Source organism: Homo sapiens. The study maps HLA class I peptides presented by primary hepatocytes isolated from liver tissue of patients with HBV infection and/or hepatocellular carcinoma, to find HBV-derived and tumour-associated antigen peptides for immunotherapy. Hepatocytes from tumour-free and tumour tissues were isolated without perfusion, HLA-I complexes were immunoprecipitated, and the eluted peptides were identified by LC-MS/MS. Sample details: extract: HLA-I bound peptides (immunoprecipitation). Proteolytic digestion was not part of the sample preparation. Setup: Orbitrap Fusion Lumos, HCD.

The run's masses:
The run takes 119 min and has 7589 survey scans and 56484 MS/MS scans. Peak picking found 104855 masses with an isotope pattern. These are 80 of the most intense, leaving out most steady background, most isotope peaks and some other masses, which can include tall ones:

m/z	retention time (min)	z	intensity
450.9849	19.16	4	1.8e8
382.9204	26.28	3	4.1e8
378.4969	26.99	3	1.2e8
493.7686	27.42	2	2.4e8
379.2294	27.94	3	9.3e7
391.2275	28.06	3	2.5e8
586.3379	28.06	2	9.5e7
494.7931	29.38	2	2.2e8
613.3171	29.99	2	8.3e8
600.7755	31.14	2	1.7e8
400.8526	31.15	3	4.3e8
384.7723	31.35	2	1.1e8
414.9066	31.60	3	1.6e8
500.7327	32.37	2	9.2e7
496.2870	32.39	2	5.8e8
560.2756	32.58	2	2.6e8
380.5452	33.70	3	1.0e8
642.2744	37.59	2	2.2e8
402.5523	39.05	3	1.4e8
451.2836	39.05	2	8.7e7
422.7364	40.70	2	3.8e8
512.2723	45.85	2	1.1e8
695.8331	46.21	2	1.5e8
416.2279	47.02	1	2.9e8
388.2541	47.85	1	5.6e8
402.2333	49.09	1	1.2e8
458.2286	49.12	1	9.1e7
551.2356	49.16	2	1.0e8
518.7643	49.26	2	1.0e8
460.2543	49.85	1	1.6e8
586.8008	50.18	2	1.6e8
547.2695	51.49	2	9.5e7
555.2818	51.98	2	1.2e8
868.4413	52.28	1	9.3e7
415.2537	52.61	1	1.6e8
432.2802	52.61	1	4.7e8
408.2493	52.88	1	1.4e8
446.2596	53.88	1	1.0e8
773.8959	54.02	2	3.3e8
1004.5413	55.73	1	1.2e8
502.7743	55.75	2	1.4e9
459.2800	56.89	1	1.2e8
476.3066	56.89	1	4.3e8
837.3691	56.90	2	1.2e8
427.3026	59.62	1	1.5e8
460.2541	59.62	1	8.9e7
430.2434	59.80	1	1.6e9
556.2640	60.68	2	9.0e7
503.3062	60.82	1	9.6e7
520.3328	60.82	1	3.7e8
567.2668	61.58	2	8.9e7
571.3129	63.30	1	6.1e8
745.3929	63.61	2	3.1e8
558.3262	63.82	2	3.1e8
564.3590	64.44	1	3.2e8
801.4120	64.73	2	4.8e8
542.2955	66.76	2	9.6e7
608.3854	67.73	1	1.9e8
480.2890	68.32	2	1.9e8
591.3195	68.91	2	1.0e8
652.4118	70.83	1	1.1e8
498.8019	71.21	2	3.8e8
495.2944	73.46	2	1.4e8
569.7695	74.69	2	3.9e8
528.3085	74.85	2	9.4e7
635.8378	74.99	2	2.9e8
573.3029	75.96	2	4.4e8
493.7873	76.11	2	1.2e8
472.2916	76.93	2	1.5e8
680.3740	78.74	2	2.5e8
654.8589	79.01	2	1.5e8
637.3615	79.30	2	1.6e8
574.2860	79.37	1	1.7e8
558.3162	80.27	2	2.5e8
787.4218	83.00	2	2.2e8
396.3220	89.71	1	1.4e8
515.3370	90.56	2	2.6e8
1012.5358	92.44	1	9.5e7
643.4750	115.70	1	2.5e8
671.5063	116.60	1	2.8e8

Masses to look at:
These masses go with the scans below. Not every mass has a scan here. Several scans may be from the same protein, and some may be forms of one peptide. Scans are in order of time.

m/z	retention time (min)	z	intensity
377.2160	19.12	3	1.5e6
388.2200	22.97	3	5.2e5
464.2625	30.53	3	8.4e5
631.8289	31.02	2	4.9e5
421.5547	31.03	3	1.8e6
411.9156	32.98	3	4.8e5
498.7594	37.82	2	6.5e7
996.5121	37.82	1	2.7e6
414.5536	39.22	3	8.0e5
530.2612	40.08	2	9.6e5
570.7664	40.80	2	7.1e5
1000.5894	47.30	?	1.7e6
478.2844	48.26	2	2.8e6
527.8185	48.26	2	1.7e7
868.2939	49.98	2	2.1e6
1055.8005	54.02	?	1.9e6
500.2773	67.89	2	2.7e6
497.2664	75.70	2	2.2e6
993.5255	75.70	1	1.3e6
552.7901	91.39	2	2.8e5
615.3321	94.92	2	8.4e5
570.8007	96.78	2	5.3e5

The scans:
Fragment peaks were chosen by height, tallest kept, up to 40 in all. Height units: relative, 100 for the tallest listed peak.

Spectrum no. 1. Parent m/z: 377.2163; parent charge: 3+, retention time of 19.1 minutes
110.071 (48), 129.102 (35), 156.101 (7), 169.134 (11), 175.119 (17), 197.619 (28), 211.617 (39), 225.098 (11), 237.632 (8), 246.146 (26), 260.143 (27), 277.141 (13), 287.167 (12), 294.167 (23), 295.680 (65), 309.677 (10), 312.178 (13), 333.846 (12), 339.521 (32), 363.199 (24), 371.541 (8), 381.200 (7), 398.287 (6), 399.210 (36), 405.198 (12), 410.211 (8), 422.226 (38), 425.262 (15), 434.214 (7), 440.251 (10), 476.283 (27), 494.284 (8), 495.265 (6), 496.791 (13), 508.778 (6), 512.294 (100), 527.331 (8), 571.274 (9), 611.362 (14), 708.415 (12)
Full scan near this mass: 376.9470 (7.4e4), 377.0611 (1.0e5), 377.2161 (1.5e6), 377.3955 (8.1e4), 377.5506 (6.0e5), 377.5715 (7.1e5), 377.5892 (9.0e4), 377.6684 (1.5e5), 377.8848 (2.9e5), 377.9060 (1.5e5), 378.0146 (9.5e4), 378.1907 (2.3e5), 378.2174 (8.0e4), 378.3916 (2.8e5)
Top hit: HRQPVSHRL (firm, 99%)
Labelled peaks: y3 (425.26), y4 (512.29), y5 (611.36), y6 (708.42), y8²⁺ (496.79), b2 (294.17), b3 (422.23), b3²⁺ (211.62), b4²⁺ (260.14), b5²⁺ (309.68), y4-H2O (494.28), y4-NH3 (495.27), b2-NH3 (277.14), b3-NH3 (405.20), precursor-NH3³⁺ (371.54), internal-SH (225.10), internal-SHR (381.20), immonium H (110.07)

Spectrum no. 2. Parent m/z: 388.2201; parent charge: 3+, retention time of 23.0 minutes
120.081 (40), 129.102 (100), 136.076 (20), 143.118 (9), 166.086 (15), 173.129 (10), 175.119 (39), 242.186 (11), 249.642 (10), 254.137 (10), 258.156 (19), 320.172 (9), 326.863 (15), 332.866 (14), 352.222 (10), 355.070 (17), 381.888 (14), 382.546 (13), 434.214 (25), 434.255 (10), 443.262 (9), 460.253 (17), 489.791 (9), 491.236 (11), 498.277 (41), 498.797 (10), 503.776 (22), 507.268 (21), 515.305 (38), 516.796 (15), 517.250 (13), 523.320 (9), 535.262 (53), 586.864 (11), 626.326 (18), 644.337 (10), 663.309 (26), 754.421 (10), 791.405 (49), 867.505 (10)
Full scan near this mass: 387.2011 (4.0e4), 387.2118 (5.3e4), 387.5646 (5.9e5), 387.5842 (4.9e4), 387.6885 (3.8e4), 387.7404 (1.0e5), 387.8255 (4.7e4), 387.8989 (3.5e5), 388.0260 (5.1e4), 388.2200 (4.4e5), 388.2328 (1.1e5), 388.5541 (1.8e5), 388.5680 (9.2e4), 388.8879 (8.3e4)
Top hit: RYNTLPSRR (firm, 99%)
Labelled peaks: y1 (175.12), y4 (515.31), y4²⁺ (258.16), y8²⁺ (503.78), b2 (320.17), b3 (434.21), b4 (535.26), y4-NH3 (498.28), y4-NH3²⁺ (249.64), b4-H2O (517.25), a4 (507.27), precursor-NH3³⁺ (382.55), immonium Y (136.08)

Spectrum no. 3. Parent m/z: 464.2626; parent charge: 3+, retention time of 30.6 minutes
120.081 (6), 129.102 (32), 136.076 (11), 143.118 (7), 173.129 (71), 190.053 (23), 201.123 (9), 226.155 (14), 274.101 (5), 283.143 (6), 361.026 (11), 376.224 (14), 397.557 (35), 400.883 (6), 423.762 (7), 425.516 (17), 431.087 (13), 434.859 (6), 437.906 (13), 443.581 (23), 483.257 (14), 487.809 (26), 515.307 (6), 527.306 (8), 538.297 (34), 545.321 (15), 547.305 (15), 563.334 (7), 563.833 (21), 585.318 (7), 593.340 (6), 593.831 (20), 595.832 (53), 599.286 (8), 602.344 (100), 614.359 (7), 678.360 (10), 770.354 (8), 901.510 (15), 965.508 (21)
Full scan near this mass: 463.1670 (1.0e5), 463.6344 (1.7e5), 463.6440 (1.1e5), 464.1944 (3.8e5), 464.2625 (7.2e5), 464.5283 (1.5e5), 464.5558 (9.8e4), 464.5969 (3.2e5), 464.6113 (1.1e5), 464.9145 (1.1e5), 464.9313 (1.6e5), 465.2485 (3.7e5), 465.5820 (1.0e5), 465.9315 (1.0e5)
Top hit: SLPKSTVDKM[Oxidation]LR (firm, 99%)
Labelled peaks: y4 (563.33), y5 (678.36), y8 (965.51), y8²⁺ (483.26), y9²⁺ (547.31), y10²⁺ (595.83), y10³⁺ (397.56), b2 (201.12), y4-H2O (545.32), y5-CH4SO (614.36), y8-CH4SO (901.51), y9-CH4SO²⁺ (515.31), y9-H2O²⁺ (538.30), y10-CH4SO²⁺ (563.83), a2 (173.13)

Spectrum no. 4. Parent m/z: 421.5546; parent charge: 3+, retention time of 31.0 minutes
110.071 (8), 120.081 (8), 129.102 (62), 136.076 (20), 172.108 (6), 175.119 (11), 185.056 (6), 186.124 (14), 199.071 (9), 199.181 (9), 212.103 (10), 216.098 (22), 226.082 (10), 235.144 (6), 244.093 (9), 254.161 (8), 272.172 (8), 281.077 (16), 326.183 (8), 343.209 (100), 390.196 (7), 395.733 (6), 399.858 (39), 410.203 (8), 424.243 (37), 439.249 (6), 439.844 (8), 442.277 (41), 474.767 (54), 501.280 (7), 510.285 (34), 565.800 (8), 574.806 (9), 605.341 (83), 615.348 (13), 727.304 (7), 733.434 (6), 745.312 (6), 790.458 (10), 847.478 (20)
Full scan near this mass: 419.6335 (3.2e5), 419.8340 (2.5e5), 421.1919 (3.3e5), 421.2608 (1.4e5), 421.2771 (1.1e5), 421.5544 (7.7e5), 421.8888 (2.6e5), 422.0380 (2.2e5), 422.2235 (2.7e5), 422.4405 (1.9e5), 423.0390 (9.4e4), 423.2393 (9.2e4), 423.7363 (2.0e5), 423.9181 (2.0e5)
Top hit: NEATGGKYVPRA (firm, 99%)
Labelled peaks: y3 (343.21), y3²⁺ (172.11), y4 (442.28), y5 (605.34), y6 (733.43), y7 (790.46), y7²⁺ (395.73), y8 (847.48), y8²⁺ (424.24), y9²⁺ (474.77), y10²⁺ (510.29), y11²⁺ (574.81), b2 (244.09), y3-NH3 (326.18), y10-H2O²⁺ (501.28), y11-H2O²⁺ (565.80), b2-H2O (226.08), a2 (216.10), internal-GK (186.12), internal-PR (254.16), immonium Y (136.08)

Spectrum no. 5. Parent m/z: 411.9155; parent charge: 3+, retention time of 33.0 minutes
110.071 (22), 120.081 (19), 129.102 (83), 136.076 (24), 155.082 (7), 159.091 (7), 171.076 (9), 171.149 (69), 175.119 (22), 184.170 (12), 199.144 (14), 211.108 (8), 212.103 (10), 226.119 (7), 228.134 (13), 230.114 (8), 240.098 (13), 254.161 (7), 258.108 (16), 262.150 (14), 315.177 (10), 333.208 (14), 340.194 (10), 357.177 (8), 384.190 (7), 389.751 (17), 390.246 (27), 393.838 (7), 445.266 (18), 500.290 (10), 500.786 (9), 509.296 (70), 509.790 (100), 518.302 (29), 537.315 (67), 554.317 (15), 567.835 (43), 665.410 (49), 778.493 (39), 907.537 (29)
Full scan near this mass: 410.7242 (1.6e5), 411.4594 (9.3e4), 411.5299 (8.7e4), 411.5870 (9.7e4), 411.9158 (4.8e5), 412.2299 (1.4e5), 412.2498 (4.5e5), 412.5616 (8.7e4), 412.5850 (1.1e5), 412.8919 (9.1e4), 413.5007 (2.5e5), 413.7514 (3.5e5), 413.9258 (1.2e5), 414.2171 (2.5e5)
Top hit: VVQEIKFKSR (firm, 99%)
Labelled peaks: y1 (175.12), y2 (262.15), y3 (390.25), y4 (537.32), y5 (665.41), y5²⁺ (333.21), y6 (778.49), y6²⁺ (389.75), y7 (907.54), y8²⁺ (518.30), y9²⁺ (567.84), b2 (199.14), y7-H2O²⁺ (445.27), y8-H2O²⁺ (509.30), y8-NH3²⁺ (509.79), a2 (171.15), internal-VQ (228.13), internal-QE-CO (230.11), internal-QE-H2O (240.10), internal-QE (258.11), internal-VQE (357.18), immonium F (120.08)

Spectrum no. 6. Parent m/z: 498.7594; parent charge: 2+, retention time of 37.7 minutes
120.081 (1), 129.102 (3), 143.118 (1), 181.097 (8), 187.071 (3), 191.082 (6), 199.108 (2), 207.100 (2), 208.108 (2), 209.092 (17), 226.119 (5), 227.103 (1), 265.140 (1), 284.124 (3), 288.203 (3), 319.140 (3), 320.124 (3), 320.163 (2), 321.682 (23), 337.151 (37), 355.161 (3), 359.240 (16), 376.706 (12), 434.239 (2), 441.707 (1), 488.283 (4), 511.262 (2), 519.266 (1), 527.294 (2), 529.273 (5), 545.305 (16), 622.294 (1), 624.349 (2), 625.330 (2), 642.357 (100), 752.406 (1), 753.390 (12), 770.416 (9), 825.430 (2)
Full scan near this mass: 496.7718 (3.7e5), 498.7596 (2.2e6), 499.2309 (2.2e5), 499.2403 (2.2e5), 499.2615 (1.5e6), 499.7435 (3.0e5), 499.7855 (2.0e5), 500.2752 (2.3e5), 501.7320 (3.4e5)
Top hit: EPQPGEARL (firm, 99%)
Labelled peaks: y2 (288.20), y3 (359.24), y4 (488.28), y5 (545.31), y6 (642.36), y6²⁺ (321.68), y7 (770.42), y8²⁺ (434.24), b2 (227.10), b3 (355.16), y5-H2O (527.29), y6-H2O (624.35), y6-NH3 (625.33), y7-H2O (752.41), y7-NH3 (753.39), y7-H2O²⁺ (376.71), b2-H2O (209.09), b3-H2O (337.15), a2 (199.11), internal-GE (187.07), internal-PQ (226.12), internal-PGE (284.12), internal-PGEAR (511.26)

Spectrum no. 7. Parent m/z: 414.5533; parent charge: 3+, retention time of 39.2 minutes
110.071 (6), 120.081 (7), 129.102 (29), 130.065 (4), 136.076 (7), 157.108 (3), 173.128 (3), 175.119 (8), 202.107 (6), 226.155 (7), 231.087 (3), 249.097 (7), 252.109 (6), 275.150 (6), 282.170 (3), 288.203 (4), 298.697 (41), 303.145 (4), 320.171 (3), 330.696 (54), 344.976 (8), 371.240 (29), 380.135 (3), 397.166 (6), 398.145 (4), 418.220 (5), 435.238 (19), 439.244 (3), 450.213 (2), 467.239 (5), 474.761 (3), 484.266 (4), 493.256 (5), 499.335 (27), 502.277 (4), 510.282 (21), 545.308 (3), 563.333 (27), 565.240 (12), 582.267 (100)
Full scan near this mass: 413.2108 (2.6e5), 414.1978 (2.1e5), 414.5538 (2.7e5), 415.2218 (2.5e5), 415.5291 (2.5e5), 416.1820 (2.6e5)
Top hit: RYFDPKM[Oxidation]LR (firm, 99%)
Labelled peaks: y1 (175.12), y2 (288.20), y3 (435.24), y4 (563.33), y4²⁺ (282.17), y5²⁺ (330.70), b2 (320.17), b3 (467.24), b4 (582.27), y1-H2O (157.11), y3-CH4SO (371.24), y4-CH4SO (499.34), y5-CH4SO²⁺ (298.70), b2-NH3 (303.15), b3-NH3 (450.21), b4-NH3 (565.24), a3 (439.24), internal-PK (226.16), immonium F (120.08), immonium Y (136.08)

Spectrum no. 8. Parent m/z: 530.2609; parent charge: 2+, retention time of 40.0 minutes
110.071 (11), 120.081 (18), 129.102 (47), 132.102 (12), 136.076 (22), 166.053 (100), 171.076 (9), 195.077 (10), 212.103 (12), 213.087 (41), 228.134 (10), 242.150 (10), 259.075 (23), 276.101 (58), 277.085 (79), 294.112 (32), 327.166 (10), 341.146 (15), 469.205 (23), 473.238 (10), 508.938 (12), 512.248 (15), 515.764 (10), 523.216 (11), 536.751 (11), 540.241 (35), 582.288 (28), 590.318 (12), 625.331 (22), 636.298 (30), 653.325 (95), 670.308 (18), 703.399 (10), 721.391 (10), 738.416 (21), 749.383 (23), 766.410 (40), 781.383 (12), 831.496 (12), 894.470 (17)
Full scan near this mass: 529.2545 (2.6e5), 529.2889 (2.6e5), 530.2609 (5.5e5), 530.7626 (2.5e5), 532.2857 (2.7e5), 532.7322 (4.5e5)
Top hit: LPENQAIQM[Oxidation] (firm, 99%)
Labelled peaks: y1 (166.05), y2 (294.11), b5 (582.29), b6 (653.33), b7 (766.41), b8 (894.47), y2-H2O (276.10), y2-NH3 (277.09), b6-NH3 (636.30), b7-NH3 (749.38), a6 (625.33), a7 (738.42), internal-IQ (242.15), internal-PEN (341.15), internal-PENQ (469.21), internal-PENQA (540.24)

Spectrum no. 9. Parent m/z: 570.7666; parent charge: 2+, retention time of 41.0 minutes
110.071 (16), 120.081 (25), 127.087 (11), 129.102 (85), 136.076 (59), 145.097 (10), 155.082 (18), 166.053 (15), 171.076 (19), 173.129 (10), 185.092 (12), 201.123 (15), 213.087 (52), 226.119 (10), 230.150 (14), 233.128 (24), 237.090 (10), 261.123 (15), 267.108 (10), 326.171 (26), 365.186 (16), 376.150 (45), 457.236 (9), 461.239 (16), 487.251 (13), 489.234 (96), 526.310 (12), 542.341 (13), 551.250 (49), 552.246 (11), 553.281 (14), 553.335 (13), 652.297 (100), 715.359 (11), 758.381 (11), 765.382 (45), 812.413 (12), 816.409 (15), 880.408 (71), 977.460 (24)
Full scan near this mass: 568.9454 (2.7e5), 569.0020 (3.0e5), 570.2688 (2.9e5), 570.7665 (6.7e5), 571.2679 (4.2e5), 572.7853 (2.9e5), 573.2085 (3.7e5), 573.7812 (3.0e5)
Top hit: YPDITGEKAM[Oxidation] (firm, 99%)
Labelled peaks: y1 (166.05), y2 (237.09), y3 (365.19), y5 (551.25), y6 (652.30), y7 (765.38), y8 (880.41), y9 (977.46), b2 (261.12), b3 (376.15), b4 (489.23), y5-CH4SO (487.25), y8-CH4SO (816.41), a2 (233.13), a4 (461.24), internal-PD-CO (185.09), internal-PD (213.09), internal-PDI (326.17), immonium Y (136.08)

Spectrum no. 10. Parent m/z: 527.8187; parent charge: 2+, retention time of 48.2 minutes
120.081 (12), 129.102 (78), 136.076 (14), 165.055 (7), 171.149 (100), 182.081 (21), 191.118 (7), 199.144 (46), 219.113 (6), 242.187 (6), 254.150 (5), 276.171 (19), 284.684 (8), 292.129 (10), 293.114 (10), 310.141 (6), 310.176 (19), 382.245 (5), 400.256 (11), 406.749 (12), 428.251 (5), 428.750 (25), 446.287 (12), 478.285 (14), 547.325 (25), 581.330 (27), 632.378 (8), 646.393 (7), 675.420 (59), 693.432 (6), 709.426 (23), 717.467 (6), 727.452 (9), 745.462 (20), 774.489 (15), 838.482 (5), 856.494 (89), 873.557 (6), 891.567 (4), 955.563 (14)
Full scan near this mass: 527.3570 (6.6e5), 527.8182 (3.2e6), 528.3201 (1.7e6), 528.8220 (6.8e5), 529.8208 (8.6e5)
Top hit: VVFKGTLKY (firm, 99%)
Labelled peaks: y1 (182.08), y2 (310.18), y5 (581.33), y6 (709.43), y7 (856.49), y7²⁺ (428.75), y8 (955.56), y8²⁺ (478.29), b2 (199.14), b6 (632.38), b7 (745.46), b8 (873.56), y7-H2O (838.48), b7-H2O (727.45), a2 (171.15), a7 (717.47), internal-LK (242.19), internal-FK (276.17), internal-KGTL (400.26), immonium F (120.08), immonium Y (136.08)

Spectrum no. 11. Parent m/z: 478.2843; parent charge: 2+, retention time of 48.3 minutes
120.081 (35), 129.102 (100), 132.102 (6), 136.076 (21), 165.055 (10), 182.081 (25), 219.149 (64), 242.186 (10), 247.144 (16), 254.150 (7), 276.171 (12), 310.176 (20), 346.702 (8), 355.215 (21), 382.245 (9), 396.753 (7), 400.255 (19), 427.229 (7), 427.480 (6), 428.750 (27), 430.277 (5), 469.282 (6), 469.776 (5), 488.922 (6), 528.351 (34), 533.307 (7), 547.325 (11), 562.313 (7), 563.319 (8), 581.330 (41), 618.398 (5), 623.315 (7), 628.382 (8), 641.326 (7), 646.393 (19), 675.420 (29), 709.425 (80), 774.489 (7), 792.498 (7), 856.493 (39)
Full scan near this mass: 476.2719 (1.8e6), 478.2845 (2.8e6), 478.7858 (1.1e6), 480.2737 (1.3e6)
Compared with scan 10, this peptide measures about 99.07 Da lighter. Recurring here: that scan's y1, y2, y5, y6, y7 and y7²⁺. Shifted by that mass: that scan's b6 to 533.31 (b5 here), b7 to 646.39 (b6 here), b8 to 774.49 (b7 here).
Top hit: VFKGTLKY (firm, 99%)
Labelled peaks: y1 (182.08), y2 (310.18), y5 (581.33), y6 (709.43), y6²⁺ (355.22), y7 (856.49), y7²⁺ (428.75), b2 (247.14), b5 (533.31), b6 (646.39), b7 (774.49), y5-H2O (563.32), y6-NH3²⁺ (346.70), b6-H2O (628.38), a2 (219.15), a6 (618.40), precursor-H2O²⁺ (469.28), precursor-NH3²⁺ (469.78), internal-LK (242.19), internal-FK (276.17), internal-KGTL (400.26), immonium F (120.08), immonium Y (136.08)

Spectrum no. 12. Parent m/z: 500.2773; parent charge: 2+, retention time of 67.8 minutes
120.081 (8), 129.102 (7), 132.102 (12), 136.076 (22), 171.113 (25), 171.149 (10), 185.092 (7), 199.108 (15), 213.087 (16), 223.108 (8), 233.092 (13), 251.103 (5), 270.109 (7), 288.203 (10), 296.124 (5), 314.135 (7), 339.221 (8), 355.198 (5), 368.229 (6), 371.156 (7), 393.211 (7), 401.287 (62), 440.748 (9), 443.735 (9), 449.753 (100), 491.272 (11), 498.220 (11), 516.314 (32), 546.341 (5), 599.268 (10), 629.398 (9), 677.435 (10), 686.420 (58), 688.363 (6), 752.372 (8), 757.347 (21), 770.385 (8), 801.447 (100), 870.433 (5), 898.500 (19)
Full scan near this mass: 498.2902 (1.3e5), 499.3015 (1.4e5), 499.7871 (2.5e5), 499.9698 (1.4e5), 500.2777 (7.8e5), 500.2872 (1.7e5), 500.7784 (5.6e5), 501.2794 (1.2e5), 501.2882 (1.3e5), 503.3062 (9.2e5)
Top hit: TPDGIDLRL (firm, 99%)
Labelled peaks: y1 (132.10), y2 (288.20), y3 (401.29), y4 (516.31), y5 (629.40), y6 (686.42), y7 (801.45), y8 (898.50), y8²⁺ (449.75), b2 (199.11), b3 (314.14), b4 (371.16), b6 (599.27), y8-H2O²⁺ (440.75), b3-H2O (296.12), a2 (171.11), precursor-H2O²⁺ (491.27), internal-PD-CO (185.09), internal-PD (213.09), internal-PDG (270.11), internal-PDGID (498.22)

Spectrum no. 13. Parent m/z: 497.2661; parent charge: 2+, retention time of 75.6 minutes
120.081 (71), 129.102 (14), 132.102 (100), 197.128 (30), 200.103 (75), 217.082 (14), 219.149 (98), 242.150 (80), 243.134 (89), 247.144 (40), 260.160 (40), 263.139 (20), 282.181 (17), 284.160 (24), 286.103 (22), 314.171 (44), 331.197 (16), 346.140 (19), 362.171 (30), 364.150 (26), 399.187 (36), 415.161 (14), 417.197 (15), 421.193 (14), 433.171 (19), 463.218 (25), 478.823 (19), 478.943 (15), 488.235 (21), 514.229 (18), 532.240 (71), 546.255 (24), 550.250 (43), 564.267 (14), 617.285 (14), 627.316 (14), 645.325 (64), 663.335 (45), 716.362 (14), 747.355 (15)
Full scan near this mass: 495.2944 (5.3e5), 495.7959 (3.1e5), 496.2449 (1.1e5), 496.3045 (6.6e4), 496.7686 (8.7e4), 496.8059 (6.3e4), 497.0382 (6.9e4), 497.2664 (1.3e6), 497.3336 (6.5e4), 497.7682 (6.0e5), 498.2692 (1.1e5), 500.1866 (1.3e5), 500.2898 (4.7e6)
Top hit: VFDTSIAQL (firm, 99%)
Labelled peaks: y1 (132.10), y2 (260.16), y3 (331.20), b2 (247.14), b3 (362.17), b4 (463.22), b5 (550.25), b6 (663.34), y2-H2O (242.15), y2-NH3 (243.13), y3-NH3 (314.17), b5-H2O (532.24), b6-H2O (645.33), b7-H2O (716.36), a2 (219.15), internal-AQ (200.10), internal-DT (217.08), internal-FDT-H2O (346.14), internal-FDT (364.15), internal-DTSI (417.20), immonium F (120.08)

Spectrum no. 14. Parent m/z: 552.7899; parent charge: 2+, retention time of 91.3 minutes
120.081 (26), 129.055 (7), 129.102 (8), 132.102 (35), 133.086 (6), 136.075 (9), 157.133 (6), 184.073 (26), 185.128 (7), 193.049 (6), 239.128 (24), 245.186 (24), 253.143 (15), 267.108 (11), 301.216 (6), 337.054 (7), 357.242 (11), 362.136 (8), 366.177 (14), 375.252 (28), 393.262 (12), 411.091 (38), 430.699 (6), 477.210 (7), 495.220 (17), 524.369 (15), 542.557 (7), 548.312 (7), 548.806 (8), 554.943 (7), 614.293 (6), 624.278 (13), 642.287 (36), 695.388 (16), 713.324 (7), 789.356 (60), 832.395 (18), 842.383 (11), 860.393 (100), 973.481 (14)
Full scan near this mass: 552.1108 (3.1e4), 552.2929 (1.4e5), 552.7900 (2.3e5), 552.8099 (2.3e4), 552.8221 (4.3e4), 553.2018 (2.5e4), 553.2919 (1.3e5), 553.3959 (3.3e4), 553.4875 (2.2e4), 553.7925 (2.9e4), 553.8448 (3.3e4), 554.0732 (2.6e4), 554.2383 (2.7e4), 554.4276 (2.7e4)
Top hit: EHVEFFALL (firm, 98%)
Labelled peaks: y1 (132.10), y2 (245.19), b2 (267.11), b3 (366.18), b4 (495.22), b5 (642.29), b6 (789.36), b7 (860.39), b7²⁺ (430.70), b8 (973.48), b4-H2O (477.21), b5-H2O (624.28), b7-H2O (842.38), a5 (614.29), a7 (832.40), internal-AL-CO (157.13), internal-AL (185.13), immonium F (120.08)

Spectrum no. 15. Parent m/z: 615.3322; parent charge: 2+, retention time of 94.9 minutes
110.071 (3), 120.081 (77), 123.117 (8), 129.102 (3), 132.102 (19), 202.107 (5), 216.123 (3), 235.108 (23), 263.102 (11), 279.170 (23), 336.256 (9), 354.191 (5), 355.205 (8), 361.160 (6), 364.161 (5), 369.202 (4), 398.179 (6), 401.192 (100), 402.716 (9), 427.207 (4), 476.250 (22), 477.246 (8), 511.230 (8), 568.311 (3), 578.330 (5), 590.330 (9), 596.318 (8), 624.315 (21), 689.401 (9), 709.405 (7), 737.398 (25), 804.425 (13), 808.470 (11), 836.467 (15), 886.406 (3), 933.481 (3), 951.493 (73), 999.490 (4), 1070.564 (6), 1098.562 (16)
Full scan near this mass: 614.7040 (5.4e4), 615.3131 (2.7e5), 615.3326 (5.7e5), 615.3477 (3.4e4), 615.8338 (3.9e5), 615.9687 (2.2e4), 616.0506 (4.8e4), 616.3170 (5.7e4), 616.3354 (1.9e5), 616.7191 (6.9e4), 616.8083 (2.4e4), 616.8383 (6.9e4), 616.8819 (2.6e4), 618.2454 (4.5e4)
Top hit: FPEHLLVDFL (firm, 99%)
Labelled peaks: y1 (132.10), y2 (279.17), b4 (511.23), b5 (624.32), b6 (737.40), b6²⁺ (369.20), b7 (836.47), b8 (951.49), b8²⁺ (476.25), b9 (1098.56), b8-H2O (933.48), a5 (596.32), a6 (709.41), a7 (808.47), a9 (1070.56), internal-DF-CO (235.11), internal-DF (263.10), internal-PEH (364.16), internal-PEHL (477.25), internal-PEHLL (590.33), internal-PEHLLV (689.40), immonium H (110.07), immonium F (120.08)

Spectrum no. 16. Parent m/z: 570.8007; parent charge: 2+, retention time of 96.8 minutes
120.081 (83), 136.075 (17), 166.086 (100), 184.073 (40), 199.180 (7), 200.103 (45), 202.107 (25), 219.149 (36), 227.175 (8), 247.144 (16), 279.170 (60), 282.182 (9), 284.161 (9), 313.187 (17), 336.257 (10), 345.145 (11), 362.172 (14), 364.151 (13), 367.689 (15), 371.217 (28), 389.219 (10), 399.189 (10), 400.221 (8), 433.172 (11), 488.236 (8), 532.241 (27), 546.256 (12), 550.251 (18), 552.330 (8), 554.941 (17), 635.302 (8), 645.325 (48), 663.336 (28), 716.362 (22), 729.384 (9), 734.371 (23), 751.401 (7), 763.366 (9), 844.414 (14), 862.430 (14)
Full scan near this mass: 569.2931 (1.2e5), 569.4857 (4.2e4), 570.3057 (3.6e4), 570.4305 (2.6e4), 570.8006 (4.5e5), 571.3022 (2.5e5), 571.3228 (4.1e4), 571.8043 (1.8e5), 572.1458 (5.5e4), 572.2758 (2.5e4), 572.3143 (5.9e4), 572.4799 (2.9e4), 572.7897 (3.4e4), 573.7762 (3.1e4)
Compared with scan 13, the neutral mass is about 147.07 Da heavier. Recurring here: that scan's b2, b3, b5 and b6. Shifted by that mass: scan 13's y1 to 279.17 (y2 here).
Top hit: VFDTSIAQLF (firm, 99%)
Labelled peaks: y1 (166.09), y2 (279.17), b2 (247.14), b3 (362.17), b5 (550.25), b6 (663.34), b7 (734.37), b8 (862.43), y3-H2O (389.22), b5-H2O (532.24), b6-H2O (645.33), b7-H2O (716.36), b8-H2O (844.41), a2 (219.15), internal-AQ (200.10), internal-IAQ (313.19), internal-FDT (364.15), internal-SIAQ (400.22), immonium F (120.08)

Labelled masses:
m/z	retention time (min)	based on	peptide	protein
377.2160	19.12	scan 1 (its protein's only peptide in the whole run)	HRQPVSHRL	PARP9 (rests on one peptide)
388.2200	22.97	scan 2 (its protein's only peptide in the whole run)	RYNTLPSRR	FMNL2 (rests on one peptide)
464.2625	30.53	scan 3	SLPKSTVDKM[Oxidation]LR	ABCA1
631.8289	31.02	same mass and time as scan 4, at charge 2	NEATGGKYVPRA	TUBB (or a close relative)
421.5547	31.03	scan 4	NEATGGKYVPRA	TUBB (or a close relative)
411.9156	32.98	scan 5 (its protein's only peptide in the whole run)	VVQEIKFKSR	RUBCNL (rests on one peptide)
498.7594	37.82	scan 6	EPQPGEARL	CPT1A
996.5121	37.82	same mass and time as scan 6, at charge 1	EPQPGEARL	CPT1A
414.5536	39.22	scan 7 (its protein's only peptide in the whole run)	RYFDPKM[Oxidation]LR	SCFD1 (rests on one peptide)
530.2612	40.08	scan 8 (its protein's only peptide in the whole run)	LPENQAIQM[Oxidation]	INTS4 (rests on one peptide)
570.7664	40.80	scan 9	YPDITGEKAM[Oxidation]	CETP
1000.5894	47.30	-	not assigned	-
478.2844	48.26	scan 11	VFKGTLKY	CETP
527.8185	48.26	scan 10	VVFKGTLKY	CETP
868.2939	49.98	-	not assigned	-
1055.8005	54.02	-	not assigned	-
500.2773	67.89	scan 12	TPDGIDLRL	CPT1A
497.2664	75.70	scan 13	VFDTSIAQL	SIAH1
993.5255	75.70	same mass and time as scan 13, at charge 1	VFDTSIAQL	SIAH1
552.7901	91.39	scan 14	EHVEFFALL	ABCA1
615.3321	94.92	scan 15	FPEHLLVDFL	CETP
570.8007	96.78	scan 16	VFDTSIAQLF	SIAH1

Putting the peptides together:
- Scans 3 and 14: 2 peptides of Phospholipid-transporting ATPase ABCA1 (ABCA1, O95477). These scans cover residues 163-174 and 2005-2013 of its 2261 residues.
- Scans 6 and 12: 2 peptides of Carnitine O-palmitoyltransferase 1, liver isoform (CPT1A, P50416). These scans cover residues 15-23 and 372-380 of its 773 residues.
- Scans 9, 10, 11 and 15: 4 peptides of Cholesteryl ester transfer protein (CETP, P11597). These scans cover residues 57-66, 108-116 and 480-489 of its 493 residues.
- Scans 13 and 16: 2 peptides of E3 ubiquitin-protein ligase SIAH1 (SIAH1, Q8IUQ4). These scans cover residues 258-267 of its 282 residues.